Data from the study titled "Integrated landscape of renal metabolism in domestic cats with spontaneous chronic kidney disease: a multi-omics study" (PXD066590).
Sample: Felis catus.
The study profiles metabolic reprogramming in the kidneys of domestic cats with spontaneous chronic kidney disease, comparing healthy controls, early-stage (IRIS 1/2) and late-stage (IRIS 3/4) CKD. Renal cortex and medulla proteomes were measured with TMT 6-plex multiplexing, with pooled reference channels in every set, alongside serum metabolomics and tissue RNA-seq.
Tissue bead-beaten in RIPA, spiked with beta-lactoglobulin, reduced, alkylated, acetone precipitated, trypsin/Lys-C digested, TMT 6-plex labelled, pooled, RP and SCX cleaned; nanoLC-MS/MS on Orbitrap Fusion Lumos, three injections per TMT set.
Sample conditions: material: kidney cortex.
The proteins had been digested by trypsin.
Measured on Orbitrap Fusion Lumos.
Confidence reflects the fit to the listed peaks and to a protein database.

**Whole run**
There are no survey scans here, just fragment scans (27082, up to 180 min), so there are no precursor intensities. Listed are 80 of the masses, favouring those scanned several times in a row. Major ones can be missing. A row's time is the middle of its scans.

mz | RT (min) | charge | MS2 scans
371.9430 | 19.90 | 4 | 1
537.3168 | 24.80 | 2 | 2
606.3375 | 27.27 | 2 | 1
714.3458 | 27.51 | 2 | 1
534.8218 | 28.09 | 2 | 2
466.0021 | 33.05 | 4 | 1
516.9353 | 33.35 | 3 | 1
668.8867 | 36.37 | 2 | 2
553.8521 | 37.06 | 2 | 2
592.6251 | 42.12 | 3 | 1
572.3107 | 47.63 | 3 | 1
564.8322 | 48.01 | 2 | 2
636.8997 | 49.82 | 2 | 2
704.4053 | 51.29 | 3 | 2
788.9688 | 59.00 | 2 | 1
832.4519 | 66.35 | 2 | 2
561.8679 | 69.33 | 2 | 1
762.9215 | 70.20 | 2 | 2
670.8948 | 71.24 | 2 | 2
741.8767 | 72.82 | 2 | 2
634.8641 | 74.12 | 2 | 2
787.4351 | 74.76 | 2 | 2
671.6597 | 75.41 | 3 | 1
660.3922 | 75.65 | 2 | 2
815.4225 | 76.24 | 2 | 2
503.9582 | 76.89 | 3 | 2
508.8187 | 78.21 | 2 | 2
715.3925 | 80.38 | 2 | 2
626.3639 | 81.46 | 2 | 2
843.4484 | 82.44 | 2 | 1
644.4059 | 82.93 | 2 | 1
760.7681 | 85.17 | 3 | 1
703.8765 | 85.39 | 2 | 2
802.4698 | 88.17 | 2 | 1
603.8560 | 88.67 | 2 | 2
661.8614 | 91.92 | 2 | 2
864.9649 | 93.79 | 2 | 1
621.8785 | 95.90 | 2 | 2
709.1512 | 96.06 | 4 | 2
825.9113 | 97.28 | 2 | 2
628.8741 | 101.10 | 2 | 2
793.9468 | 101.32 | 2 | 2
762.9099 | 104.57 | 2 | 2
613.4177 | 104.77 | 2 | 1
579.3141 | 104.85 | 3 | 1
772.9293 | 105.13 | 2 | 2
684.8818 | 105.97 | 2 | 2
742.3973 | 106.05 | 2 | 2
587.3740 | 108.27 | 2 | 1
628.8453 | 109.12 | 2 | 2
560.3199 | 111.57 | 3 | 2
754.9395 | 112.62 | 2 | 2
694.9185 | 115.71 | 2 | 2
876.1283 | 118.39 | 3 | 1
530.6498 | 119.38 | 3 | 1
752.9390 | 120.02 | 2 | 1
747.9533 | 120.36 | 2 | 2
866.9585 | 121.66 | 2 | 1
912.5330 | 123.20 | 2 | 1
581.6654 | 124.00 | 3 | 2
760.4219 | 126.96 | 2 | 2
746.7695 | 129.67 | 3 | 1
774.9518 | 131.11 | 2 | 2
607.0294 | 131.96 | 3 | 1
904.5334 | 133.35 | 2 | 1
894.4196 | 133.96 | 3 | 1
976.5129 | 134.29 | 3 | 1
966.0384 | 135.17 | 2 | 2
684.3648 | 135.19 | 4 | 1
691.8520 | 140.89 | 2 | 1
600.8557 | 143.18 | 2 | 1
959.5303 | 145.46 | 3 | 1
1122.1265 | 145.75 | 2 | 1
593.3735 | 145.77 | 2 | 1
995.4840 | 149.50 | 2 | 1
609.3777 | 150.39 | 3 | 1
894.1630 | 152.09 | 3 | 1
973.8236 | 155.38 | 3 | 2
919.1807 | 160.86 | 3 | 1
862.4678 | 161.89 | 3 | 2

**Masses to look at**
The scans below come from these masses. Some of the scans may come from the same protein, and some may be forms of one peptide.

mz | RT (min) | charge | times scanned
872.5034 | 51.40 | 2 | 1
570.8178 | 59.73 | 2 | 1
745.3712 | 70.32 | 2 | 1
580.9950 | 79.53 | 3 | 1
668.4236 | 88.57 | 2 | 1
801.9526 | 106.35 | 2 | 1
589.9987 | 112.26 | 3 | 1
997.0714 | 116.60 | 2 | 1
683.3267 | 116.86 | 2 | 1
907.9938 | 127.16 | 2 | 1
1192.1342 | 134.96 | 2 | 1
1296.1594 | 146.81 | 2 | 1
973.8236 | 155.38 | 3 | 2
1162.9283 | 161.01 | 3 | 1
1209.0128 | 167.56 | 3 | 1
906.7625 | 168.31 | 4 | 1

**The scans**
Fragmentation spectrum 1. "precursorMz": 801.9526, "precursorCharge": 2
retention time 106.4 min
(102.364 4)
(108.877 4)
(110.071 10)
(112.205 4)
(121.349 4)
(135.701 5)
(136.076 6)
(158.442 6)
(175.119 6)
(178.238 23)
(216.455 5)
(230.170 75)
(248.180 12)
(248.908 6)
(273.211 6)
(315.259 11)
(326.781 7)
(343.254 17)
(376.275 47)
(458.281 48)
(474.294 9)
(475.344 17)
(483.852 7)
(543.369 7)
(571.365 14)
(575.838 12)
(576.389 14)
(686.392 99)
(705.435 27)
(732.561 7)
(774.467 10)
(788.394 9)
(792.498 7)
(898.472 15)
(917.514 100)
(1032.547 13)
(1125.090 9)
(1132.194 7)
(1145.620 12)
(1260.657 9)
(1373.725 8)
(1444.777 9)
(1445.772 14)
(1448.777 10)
First choice: [TMT6plex]-IDIDPDETVK[TMT6plex] (very strong, 99%)
Fragment assignments:
230.170 → whole tag
315.259 → a1
343.254 → b1
376.275 → y1
458.281 → b2
475.344 → y2
543.369 → a3
571.365 → b3
576.389 → y3
686.392 → b4
705.435 → y4
898.472 → b6
917.514 → y6
1032.547 → y7
1145.620 → y8
1260.657 → y9

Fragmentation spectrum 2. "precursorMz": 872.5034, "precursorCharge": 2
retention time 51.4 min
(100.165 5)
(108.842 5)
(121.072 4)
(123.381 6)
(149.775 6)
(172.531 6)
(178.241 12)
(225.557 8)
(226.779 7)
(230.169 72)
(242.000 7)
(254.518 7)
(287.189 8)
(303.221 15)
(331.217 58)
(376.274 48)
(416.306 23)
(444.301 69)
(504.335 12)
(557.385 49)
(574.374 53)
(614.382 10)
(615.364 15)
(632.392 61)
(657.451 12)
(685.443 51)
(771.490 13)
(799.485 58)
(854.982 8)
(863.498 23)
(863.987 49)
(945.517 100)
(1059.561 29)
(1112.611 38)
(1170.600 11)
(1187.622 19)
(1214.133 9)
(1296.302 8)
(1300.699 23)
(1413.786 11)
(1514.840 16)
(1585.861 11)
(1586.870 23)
First choice: [TMT6plex]-TIIQNPTDQQK[TMT6plex] (very strong, 99%)
Fragment assignments:
230.169 → whole tag
303.221 → a1
331.217 → b1
376.274 → y1
416.306 → a2
444.301 → b2
504.335 → y2
557.385 → b3
614.382 → y3-H2O
615.364 → y3-NH3
632.392 → y3
657.451 → a4
685.443 → b4
771.490 → a5
799.485 → b5
863.498 → p-H2O++
863.987 → p-NH3++
945.517 → y6
1059.561 → y7
1112.611 → b8
1170.600 → y8-NH3
1187.622 → y8
1300.699 → y9
1413.786 → y10

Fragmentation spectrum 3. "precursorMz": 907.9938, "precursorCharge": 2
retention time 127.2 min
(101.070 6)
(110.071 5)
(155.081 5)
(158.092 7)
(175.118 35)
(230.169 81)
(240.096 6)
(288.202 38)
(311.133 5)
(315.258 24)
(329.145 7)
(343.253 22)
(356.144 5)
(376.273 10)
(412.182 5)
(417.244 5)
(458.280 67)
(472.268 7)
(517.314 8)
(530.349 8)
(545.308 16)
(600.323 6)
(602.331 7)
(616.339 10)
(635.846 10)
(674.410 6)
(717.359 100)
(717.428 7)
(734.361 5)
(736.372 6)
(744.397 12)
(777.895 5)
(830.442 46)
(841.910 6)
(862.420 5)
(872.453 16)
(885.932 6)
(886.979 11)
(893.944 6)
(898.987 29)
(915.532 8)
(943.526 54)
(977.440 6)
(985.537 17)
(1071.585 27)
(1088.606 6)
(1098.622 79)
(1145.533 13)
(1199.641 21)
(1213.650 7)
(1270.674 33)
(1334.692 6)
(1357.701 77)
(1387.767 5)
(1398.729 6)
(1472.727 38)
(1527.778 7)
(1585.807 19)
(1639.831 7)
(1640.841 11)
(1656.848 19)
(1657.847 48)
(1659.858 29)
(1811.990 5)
First choice: [TMT6plex]-LDSGDLLQQAQEIR (very strong, 99%)
Fragment assignments:
101.070 → immonium Q
158.092 → y1-NH3
175.118 → y1
230.169 → whole tag
288.202 → y2
311.133 → internal-AQE-H2O
315.258 → a1
329.145 → internal-AQE
343.253 → b1
417.244 → y3
458.280 → b2
517.314 → a3
545.308 → b3
602.331 → b4
616.339 → y5
717.359 → b5
744.397 → y6
830.442 → b6
872.453 → y7
898.987 → p-H2O++
915.532 → a7
943.526 → b7
985.537 → y8
1071.585 → b8
1098.622 → y9
1199.641 → b9
1213.650 → y10
1270.674 → b10
1357.701 → y12
1398.729 → b11
1472.727 → y13
1527.778 → b12

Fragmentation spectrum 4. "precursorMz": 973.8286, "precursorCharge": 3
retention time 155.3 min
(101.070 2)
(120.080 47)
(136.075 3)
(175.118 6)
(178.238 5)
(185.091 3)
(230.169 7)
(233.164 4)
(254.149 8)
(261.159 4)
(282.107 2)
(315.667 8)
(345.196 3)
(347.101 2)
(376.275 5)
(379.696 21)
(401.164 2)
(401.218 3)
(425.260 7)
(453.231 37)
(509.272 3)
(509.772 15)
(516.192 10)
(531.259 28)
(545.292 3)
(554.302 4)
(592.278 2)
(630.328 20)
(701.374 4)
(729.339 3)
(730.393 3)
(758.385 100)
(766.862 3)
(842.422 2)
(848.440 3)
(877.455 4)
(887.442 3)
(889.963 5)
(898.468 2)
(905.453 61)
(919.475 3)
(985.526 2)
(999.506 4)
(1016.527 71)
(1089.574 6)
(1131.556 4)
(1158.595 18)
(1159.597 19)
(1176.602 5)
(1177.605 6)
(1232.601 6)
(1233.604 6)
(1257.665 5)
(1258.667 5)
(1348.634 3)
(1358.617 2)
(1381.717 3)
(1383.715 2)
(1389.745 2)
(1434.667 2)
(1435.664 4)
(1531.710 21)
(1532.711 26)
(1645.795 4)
First choice: [TMT6plex]-DADVQFLASVLPSDTDPAFFEHLR (very strong, 99%)
Fragment assignments:
101.070 → immonium Q
120.080 → immonium F
175.118 → y1
185.091 → internal-PS
230.169 → whole tag
233.164 → internal-FL-CO
261.159 → internal-FL
345.196 → b1
401.164 → internal-PSDT
425.260 → y3
516.192 → internal-PSDTD
531.259 → b3
554.302 → y4
592.278 → internal-PAFFE
630.328 → b4
701.374 → y5
730.393 → a5
758.385 → b5
848.440 → y6
877.455 → a6
887.442 → b6-H2O
905.453 → b6
919.475 → y7
999.506 → y8-NH3
1016.527 → y8
1089.574 → b8
1131.556 → y9
1158.595 → b9-H2O
1159.597 → b9-H2O 13C
1176.602 → b9
1177.605 → b9 13C
1232.601 → y10
1233.604 → y10 13C
1257.665 → b10-H2O
1258.667 → b10-H2O 13C
1434.667 → y12
1435.664 → y12 13C
1531.710 → y13
1532.711 → y13 13C

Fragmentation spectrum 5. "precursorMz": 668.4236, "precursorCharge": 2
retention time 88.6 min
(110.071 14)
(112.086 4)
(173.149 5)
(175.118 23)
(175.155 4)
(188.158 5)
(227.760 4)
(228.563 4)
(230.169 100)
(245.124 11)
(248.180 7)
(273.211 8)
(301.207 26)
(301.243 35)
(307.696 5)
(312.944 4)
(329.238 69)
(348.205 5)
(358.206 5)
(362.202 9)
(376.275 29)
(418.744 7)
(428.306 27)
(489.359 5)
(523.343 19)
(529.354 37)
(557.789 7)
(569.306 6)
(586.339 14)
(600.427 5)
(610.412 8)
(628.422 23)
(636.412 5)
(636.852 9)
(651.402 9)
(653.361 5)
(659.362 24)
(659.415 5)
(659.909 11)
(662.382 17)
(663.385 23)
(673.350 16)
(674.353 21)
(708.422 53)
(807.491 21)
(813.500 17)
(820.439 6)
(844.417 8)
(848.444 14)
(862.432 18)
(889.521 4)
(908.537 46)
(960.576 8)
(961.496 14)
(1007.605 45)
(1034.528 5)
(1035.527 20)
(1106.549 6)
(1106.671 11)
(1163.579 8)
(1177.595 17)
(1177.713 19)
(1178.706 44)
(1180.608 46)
First choice: [TMT6plex]-VVTVGQFK[TMT6plex] (very strong, 99%)
Fragment assignments:
230.169 → whole tag
301.243 → a1
329.238 → b1
376.275 → y1
428.306 → b2
523.343 → y2
529.354 → b3
600.427 → a4
610.412 → b4-H2O
628.422 → b4
651.402 → y3
659.415 → p-H2O++
659.909 → p-NH3++
708.422 → y4
807.491 → y5
813.500 → b6
908.537 → y6
960.576 → b7
1007.605 → y7

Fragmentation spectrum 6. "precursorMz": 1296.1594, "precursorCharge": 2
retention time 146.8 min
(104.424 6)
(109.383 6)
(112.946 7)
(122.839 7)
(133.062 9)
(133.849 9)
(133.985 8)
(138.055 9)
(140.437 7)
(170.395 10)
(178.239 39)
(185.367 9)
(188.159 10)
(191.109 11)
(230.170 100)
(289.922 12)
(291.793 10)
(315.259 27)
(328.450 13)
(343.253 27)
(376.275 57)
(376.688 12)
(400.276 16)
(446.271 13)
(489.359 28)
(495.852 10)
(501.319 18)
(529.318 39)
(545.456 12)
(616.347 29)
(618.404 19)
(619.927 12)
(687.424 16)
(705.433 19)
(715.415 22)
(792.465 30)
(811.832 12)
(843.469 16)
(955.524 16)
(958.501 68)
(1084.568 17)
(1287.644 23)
First choice: [TMT6plex]-LGESVQDLSSFDEYSSELK[TMT6plex] (very strong, 99%)
Fragment assignments:
230.170 → whole tag
315.259 → a1
343.253 → b1
376.275 → y1
400.276 → b2
489.359 → y2
501.319 → a3
529.318 → b3
616.347 → b4
618.404 → y3
687.424 → y4-H2O
705.433 → y4
715.415 → b5
792.465 → y5
843.469 → b6
955.524 → y6
958.501 → b7
1084.568 → y7
1287.644 → p-NH3++

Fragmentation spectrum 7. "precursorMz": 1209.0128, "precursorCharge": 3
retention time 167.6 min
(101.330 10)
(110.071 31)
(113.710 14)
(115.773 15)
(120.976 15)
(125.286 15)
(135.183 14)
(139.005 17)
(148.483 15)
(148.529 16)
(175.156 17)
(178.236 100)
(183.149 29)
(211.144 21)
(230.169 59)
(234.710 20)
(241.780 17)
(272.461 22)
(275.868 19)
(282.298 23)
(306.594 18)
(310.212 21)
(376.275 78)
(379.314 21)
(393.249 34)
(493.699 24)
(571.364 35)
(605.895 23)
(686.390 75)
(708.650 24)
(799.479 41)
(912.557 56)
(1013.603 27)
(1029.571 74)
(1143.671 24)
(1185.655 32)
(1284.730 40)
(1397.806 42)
First choice: [TMT6plex]-IIDDLLTN[Deamidated]GVIPIVTLYHFDLPQALEDK[TMT6plex] (strong, 85%)
Fragment assignments:
110.071 → immonium H
183.149 → internal-IP-CO
211.144 → internal-IP
230.169 → whole tag
310.212 → internal-VIP
376.275 → y1
571.364 → b3
686.390 → b4
799.479 → b5
912.557 → b6
1013.603 → b7
1029.571 → y7
1185.655 → b9
1284.730 → b10
1397.806 → b11

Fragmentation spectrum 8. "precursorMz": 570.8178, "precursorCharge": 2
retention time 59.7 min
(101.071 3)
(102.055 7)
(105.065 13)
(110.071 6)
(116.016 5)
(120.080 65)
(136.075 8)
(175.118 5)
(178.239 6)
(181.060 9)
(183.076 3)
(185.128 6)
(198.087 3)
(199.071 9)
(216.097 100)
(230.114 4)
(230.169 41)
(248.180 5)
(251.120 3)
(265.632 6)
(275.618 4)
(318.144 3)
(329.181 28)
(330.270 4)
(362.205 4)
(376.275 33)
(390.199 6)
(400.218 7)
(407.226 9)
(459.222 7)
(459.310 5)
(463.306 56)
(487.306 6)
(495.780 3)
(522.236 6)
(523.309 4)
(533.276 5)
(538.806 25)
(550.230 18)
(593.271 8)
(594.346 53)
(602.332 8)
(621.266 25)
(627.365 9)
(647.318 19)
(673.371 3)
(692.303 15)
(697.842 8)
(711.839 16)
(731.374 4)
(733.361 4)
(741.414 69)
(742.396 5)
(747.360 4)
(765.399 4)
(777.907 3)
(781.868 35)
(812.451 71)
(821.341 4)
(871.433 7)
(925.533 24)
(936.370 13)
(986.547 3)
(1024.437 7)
First choice: SQIAFMSK[TMT6plex] (very strong, 99%)
Fragment assignments:
101.071 → immonium Q
120.080 → immonium F
185.128 → internal-IA
198.087 → b2-H2O
199.071 → b2-NH3
216.097 → b2
230.169 → whole tag
329.181 → b3
362.205 → y4-H2O++
376.275 → y1
400.218 → b4
463.306 → y2
594.346 → y3
741.414 → y4
812.451 → y5
925.533 → y6

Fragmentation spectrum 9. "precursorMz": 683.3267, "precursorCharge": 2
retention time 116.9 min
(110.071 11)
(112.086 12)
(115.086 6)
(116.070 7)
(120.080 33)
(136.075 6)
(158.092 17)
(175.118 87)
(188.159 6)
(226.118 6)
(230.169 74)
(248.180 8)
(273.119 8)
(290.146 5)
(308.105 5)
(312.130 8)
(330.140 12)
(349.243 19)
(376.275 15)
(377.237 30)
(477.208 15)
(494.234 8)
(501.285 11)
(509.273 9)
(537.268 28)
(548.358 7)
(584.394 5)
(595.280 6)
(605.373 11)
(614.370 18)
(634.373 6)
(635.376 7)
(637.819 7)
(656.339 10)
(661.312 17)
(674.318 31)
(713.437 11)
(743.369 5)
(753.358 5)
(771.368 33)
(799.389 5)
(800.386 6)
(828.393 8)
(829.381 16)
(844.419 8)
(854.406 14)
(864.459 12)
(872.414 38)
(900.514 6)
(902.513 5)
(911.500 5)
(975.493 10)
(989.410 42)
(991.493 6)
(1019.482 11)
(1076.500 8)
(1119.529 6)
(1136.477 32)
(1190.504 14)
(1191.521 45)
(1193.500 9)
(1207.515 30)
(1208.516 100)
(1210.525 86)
First choice: [TMT6plex]-FC[Carbamidomethyl]FSTFGDR (very strong, 99%)
Fragment assignments:
112.086 → immonium R-NH3
120.080 → immonium F
158.092 → y1-NH3
175.118 → y1
230.169 → whole tag
273.119 → y2-NH3
290.146 → y2
308.105 → internal-C[Carbamidomethyl]F
330.140 → y3-NH3
349.243 → a1
377.237 → b1
477.208 → y4-NH3
494.234 → y4
509.273 → a2
537.268 → b2
595.280 → y5
656.339 → a3
674.318 → p-H2O++
743.369 → a4
753.358 → b4-H2O
771.368 → b4
829.381 → y7
844.419 → a5
854.406 → b5-H2O
872.414 → b5
989.410 → y8
991.493 → a6
1019.482 → b6
1076.500 → b7
1191.521 → b8
Likely also present: [TMT6plex]-GVDIVM[Oxidation]DPLGGSDTAK[TMT6plex], 3+, precursor 683.70. Ions: y1 376.275, b3 501.285, y3 548.358, b4 614.370, b5 713.437, y7 864.459, b7 975.493

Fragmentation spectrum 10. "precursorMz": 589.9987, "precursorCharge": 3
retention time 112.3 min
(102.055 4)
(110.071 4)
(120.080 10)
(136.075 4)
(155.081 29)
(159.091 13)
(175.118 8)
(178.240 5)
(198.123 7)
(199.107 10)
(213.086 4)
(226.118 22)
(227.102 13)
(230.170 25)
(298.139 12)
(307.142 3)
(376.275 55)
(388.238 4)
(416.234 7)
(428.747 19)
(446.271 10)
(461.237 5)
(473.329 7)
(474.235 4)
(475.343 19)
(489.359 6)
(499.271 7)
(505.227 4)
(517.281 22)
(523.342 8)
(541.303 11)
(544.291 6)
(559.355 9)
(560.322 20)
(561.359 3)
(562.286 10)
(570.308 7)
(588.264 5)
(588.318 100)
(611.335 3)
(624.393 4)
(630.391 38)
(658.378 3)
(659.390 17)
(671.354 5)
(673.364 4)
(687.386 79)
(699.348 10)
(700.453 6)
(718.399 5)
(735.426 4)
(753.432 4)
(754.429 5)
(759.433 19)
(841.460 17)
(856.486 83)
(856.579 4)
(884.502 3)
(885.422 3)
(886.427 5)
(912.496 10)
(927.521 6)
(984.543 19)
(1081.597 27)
First choice: [TMT6plex]-GETAVPGAPEALSALR (very strong, 99%)
Fragment assignments:
102.055 → immonium E
155.081 → internal-PG
175.118 → y1
199.107 → internal-PE-CO
226.118 → internal-PGA
227.102 → internal-PE
230.170 → whole tag
298.139 → internal-APE
388.238 → a2
416.234 → b2
428.747 → y8++
446.271 → y4
499.271 → b3-H2O
517.281 → b3
541.303 → y11++
559.355 → y5
560.322 → a4
570.308 → b4-H2O
588.318 → b4
630.391 → y6
659.390 → a5
687.386 → b5
759.433 → y7
841.460 → b7
856.486 → y8
884.502 → a8
912.496 → b8
927.521 → y9
984.543 → y10
1081.597 → y11

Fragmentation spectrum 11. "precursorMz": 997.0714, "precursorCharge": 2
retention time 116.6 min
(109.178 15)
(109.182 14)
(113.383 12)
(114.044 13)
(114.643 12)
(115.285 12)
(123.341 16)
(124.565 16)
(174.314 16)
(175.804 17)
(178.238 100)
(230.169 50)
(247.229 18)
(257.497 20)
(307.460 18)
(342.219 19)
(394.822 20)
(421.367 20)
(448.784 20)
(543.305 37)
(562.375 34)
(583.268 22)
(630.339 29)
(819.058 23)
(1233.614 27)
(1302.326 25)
First choice: [TMT6plex]-GNAASPLTYEVVVSK[TMT6plex] (strong, 90%)
Fragment assignments:
230.169 → whole tag
543.305 → b4
562.375 → y3
630.339 → b5
1233.614 → b10

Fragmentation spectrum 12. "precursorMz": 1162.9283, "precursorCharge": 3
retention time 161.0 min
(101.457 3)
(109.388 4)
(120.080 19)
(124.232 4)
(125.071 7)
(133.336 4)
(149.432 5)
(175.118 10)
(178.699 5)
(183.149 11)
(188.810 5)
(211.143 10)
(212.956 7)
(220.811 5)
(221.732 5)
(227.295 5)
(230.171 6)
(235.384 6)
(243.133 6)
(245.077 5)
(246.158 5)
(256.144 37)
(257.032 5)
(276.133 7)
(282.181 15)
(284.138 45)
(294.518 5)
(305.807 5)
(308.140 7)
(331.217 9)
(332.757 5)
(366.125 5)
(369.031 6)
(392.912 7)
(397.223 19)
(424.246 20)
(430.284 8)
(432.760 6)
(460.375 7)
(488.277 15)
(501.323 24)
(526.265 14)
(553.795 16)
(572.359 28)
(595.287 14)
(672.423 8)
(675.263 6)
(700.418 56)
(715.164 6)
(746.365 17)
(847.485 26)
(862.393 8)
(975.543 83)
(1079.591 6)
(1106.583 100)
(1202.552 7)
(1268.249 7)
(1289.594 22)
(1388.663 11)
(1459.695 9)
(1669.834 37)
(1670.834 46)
First choice: [TMT6plex]-TVAAQFQMPWLESVPIAVSNNIDEEELAR (very strong, 99%)
Fragment assignments:
120.080 → immonium F
175.118 → y1
183.149 → internal-PI-CO
211.143 → internal-PI
230.171 → whole tag
243.133 → internal-LE
245.077 → internal-DE
246.158 → y2
256.144 → internal-PW-CO
276.133 → internal-QF
282.181 → internal-PIA
284.138 → internal-PW
331.217 → b1
397.223 → internal-PWL
430.284 → b2
488.277 → y4
501.323 → b3
526.265 → internal-PWLE
572.359 → b4
672.423 → a5
700.418 → b5
746.365 → y6
847.485 → b6
975.543 → b7
1106.583 → b8
1202.552 → y10
1289.594 → y11
1388.663 → y12
1459.695 → y13
1669.834 → y15
1670.834 → y15 13C

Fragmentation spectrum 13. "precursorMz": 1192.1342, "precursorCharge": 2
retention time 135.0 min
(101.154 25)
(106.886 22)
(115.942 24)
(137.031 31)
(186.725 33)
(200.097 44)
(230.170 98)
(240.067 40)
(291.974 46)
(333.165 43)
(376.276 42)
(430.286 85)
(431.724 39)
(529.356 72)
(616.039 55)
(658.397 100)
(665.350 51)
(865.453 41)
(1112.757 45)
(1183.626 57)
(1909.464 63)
First choice: [TMT6plex]-SLVEASC[Carbamidomethyl]SGVSVLSLC[Carbamidomethyl]EK[TMT6plex] (strong, 90%)
Fragment assignments:
230.170 → whole tag
376.276 → y1
430.286 → b2
529.356 → b3
658.397 → b4
665.350 → y3
1183.626 → p-NH3++

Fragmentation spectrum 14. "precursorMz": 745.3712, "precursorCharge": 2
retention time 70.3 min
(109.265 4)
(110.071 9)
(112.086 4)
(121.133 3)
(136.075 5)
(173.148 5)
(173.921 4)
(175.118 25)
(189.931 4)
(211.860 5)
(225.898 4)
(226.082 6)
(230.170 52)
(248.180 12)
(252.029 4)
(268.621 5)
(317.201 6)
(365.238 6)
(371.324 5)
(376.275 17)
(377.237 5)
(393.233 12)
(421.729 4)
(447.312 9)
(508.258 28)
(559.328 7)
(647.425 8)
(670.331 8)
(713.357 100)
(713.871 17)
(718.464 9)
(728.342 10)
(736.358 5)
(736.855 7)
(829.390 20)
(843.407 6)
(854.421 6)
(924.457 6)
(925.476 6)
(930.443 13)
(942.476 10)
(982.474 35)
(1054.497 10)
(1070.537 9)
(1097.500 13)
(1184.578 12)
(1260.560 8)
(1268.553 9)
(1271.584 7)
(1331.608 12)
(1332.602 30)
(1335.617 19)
First choice: [TMT6plex]-YDYGTLQNMR (very strong, 99%)
Fragment assignments:
112.086 → immonium R-NH3
136.075 → immonium Y
175.118 → y1
230.170 → whole tag
365.238 → a1
393.233 → b1
508.258 → b2
728.342 → b4
736.358 → p-H2O++
736.855 → p-NH3++
829.390 → b5
924.457 → b6-H2O
942.476 → b6
982.474 → y8
1070.537 → b7
1097.500 → y9
1184.578 → b8

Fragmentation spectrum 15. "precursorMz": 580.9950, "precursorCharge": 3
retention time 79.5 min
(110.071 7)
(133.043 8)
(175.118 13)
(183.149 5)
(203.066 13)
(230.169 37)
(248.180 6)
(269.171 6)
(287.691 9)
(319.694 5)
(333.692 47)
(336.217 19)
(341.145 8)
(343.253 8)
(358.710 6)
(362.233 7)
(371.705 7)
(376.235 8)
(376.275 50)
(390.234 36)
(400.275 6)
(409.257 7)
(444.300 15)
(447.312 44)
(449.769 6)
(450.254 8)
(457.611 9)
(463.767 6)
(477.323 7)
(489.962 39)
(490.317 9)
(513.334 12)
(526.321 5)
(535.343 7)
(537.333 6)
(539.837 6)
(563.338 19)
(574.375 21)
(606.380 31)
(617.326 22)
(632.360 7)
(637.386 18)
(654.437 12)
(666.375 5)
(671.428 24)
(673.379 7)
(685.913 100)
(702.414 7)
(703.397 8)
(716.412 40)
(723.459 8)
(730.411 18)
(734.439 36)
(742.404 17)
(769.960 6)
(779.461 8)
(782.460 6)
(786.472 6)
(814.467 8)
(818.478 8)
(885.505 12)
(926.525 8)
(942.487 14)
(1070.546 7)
First choice: [TMT6plex]-INC[Carbamidomethyl]IPDQPPTK[TMT6plex] (very strong, 99%)
Fragment assignments:
133.043 → immonium C(cam)
230.169 → whole tag
287.691 → y3++
336.217 → y4++
341.145 → internal-PDQ
343.253 → b1
376.275 → y1
477.323 → y2
574.375 → y3
617.326 → b3
671.428 → y4
702.414 → a4
730.411 → b4
782.460 → y5-NH3
942.487 → b6
1070.546 → b7

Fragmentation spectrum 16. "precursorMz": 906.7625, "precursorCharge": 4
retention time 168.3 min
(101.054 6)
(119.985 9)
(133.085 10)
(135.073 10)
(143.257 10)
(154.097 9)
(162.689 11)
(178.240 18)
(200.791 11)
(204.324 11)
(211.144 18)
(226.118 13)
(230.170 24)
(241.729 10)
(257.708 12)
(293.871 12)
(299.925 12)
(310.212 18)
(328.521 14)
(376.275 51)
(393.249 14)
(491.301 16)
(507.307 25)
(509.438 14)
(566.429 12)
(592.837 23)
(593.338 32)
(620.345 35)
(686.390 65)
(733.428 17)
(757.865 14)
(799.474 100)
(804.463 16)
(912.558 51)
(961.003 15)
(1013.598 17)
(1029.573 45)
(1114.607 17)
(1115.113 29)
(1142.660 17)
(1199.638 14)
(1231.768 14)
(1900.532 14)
Compared with scan 7, the neutral mass is about 1.00 Da lighter. Recurring here: scan 7's b4, b5, b6, b7, y1 and y7.
First choice: [TMT6plex]-IIDDLLTNGVIPIVTLYHFDLPQALEDK[TMT6plex] (strong, 90%)
Fragment assignments:
211.144 → internal-IP
226.118 → internal-PQ
230.170 → whole tag
310.212 → internal-VIP
376.275 → y1
491.301 → y2
620.345 → y3
686.390 → b4
733.428 → y4
799.474 → b5
804.463 → y5
912.558 → b6
1013.598 → b7
1029.573 → y7
1114.607 → y17++
1115.113 → y17++ 13C
1142.660 → y8

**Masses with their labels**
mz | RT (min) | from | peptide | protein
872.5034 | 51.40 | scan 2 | [TMT6plex]-TIIQNPTDQQK[TMT6plex] | PA2G4
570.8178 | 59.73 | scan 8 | SQIAFMSK[TMT6plex] | GBA3
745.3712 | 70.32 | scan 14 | [TMT6plex]-YDYGTLQNMR | MGAM
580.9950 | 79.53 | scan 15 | [TMT6plex]-INC[Carbamidomethyl]IPDQPPTK[TMT6plex] | MGAM
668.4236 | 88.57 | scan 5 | [TMT6plex]-VVTVGQFK[TMT6plex] | VPS29
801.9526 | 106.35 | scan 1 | [TMT6plex]-IDIDPDETVK[TMT6plex] | RAD23B
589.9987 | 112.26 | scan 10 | [TMT6plex]-GETAVPGAPEALSALR | PGP
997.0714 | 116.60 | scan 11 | [TMT6plex]-GNAASPLTYEVVVSK[TMT6plex] | MGAM
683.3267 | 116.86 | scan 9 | [TMT6plex]-FC[Carbamidomethyl]FSTFGDR | GBA3
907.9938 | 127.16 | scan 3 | [TMT6plex]-LDSGDLLQQAQEIR | NAPRT
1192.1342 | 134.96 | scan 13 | [TMT6plex]-SLVEASC[Carbamidomethyl]SGVSVLSLC[Carbamidomethyl]EK[TMT6plex] | PA2G4
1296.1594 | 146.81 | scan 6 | [TMT6plex]-LGESVQDLSSFDEYSSELK[TMT6plex] | ATP6V1H
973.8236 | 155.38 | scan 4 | [TMT6plex]-DADVQFLASVLPSDTDPAFFEHLR | NAPRT
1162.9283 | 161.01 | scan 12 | [TMT6plex]-TVAAQFQMPWLESVPIAVSNNIDEEELAR | NAPRT
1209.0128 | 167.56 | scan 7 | [TMT6plex]-IIDDLLTN[Deamidated]GVIPIVTLYHFDLPQALEDK[TMT6plex] | GBA3
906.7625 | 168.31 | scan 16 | [TMT6plex]-IIDDLLTNGVIPIVTLYHFDLPQALEDK[TMT6plex] | GBA3

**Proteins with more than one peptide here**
- Scans 2 and 13: 2 peptides of Peptidase M24 domain-containing protein (PA2G4, A0ABI7ZN17). These scans cover residues 34-51 and 200-210 of its 285 residues.
- Scans 3, 4 and 12: 3 peptides of Nicotinate phosphoribosyltransferase (NAPRT, A0ABI7VUL0). These scans cover residues 74-97, 319-332 and 337-365 of its 538 residues.
- Scans 7, 8, 9 and 16: 3 peptides of Glucosylceramidase beta 3 (gene/pseudogene) (GBA3, A0ABI7ZGT9). These scans cover residues 103-130, 148-156 and 270-277 of its 469 residues.
- Scans 11, 14 and 15: 3 peptides of P-type domain-containing protein (MGAM, A0ABI7Z024). These scans cover residues 64-74, 172-186 and 350-359 of its 1824 residues.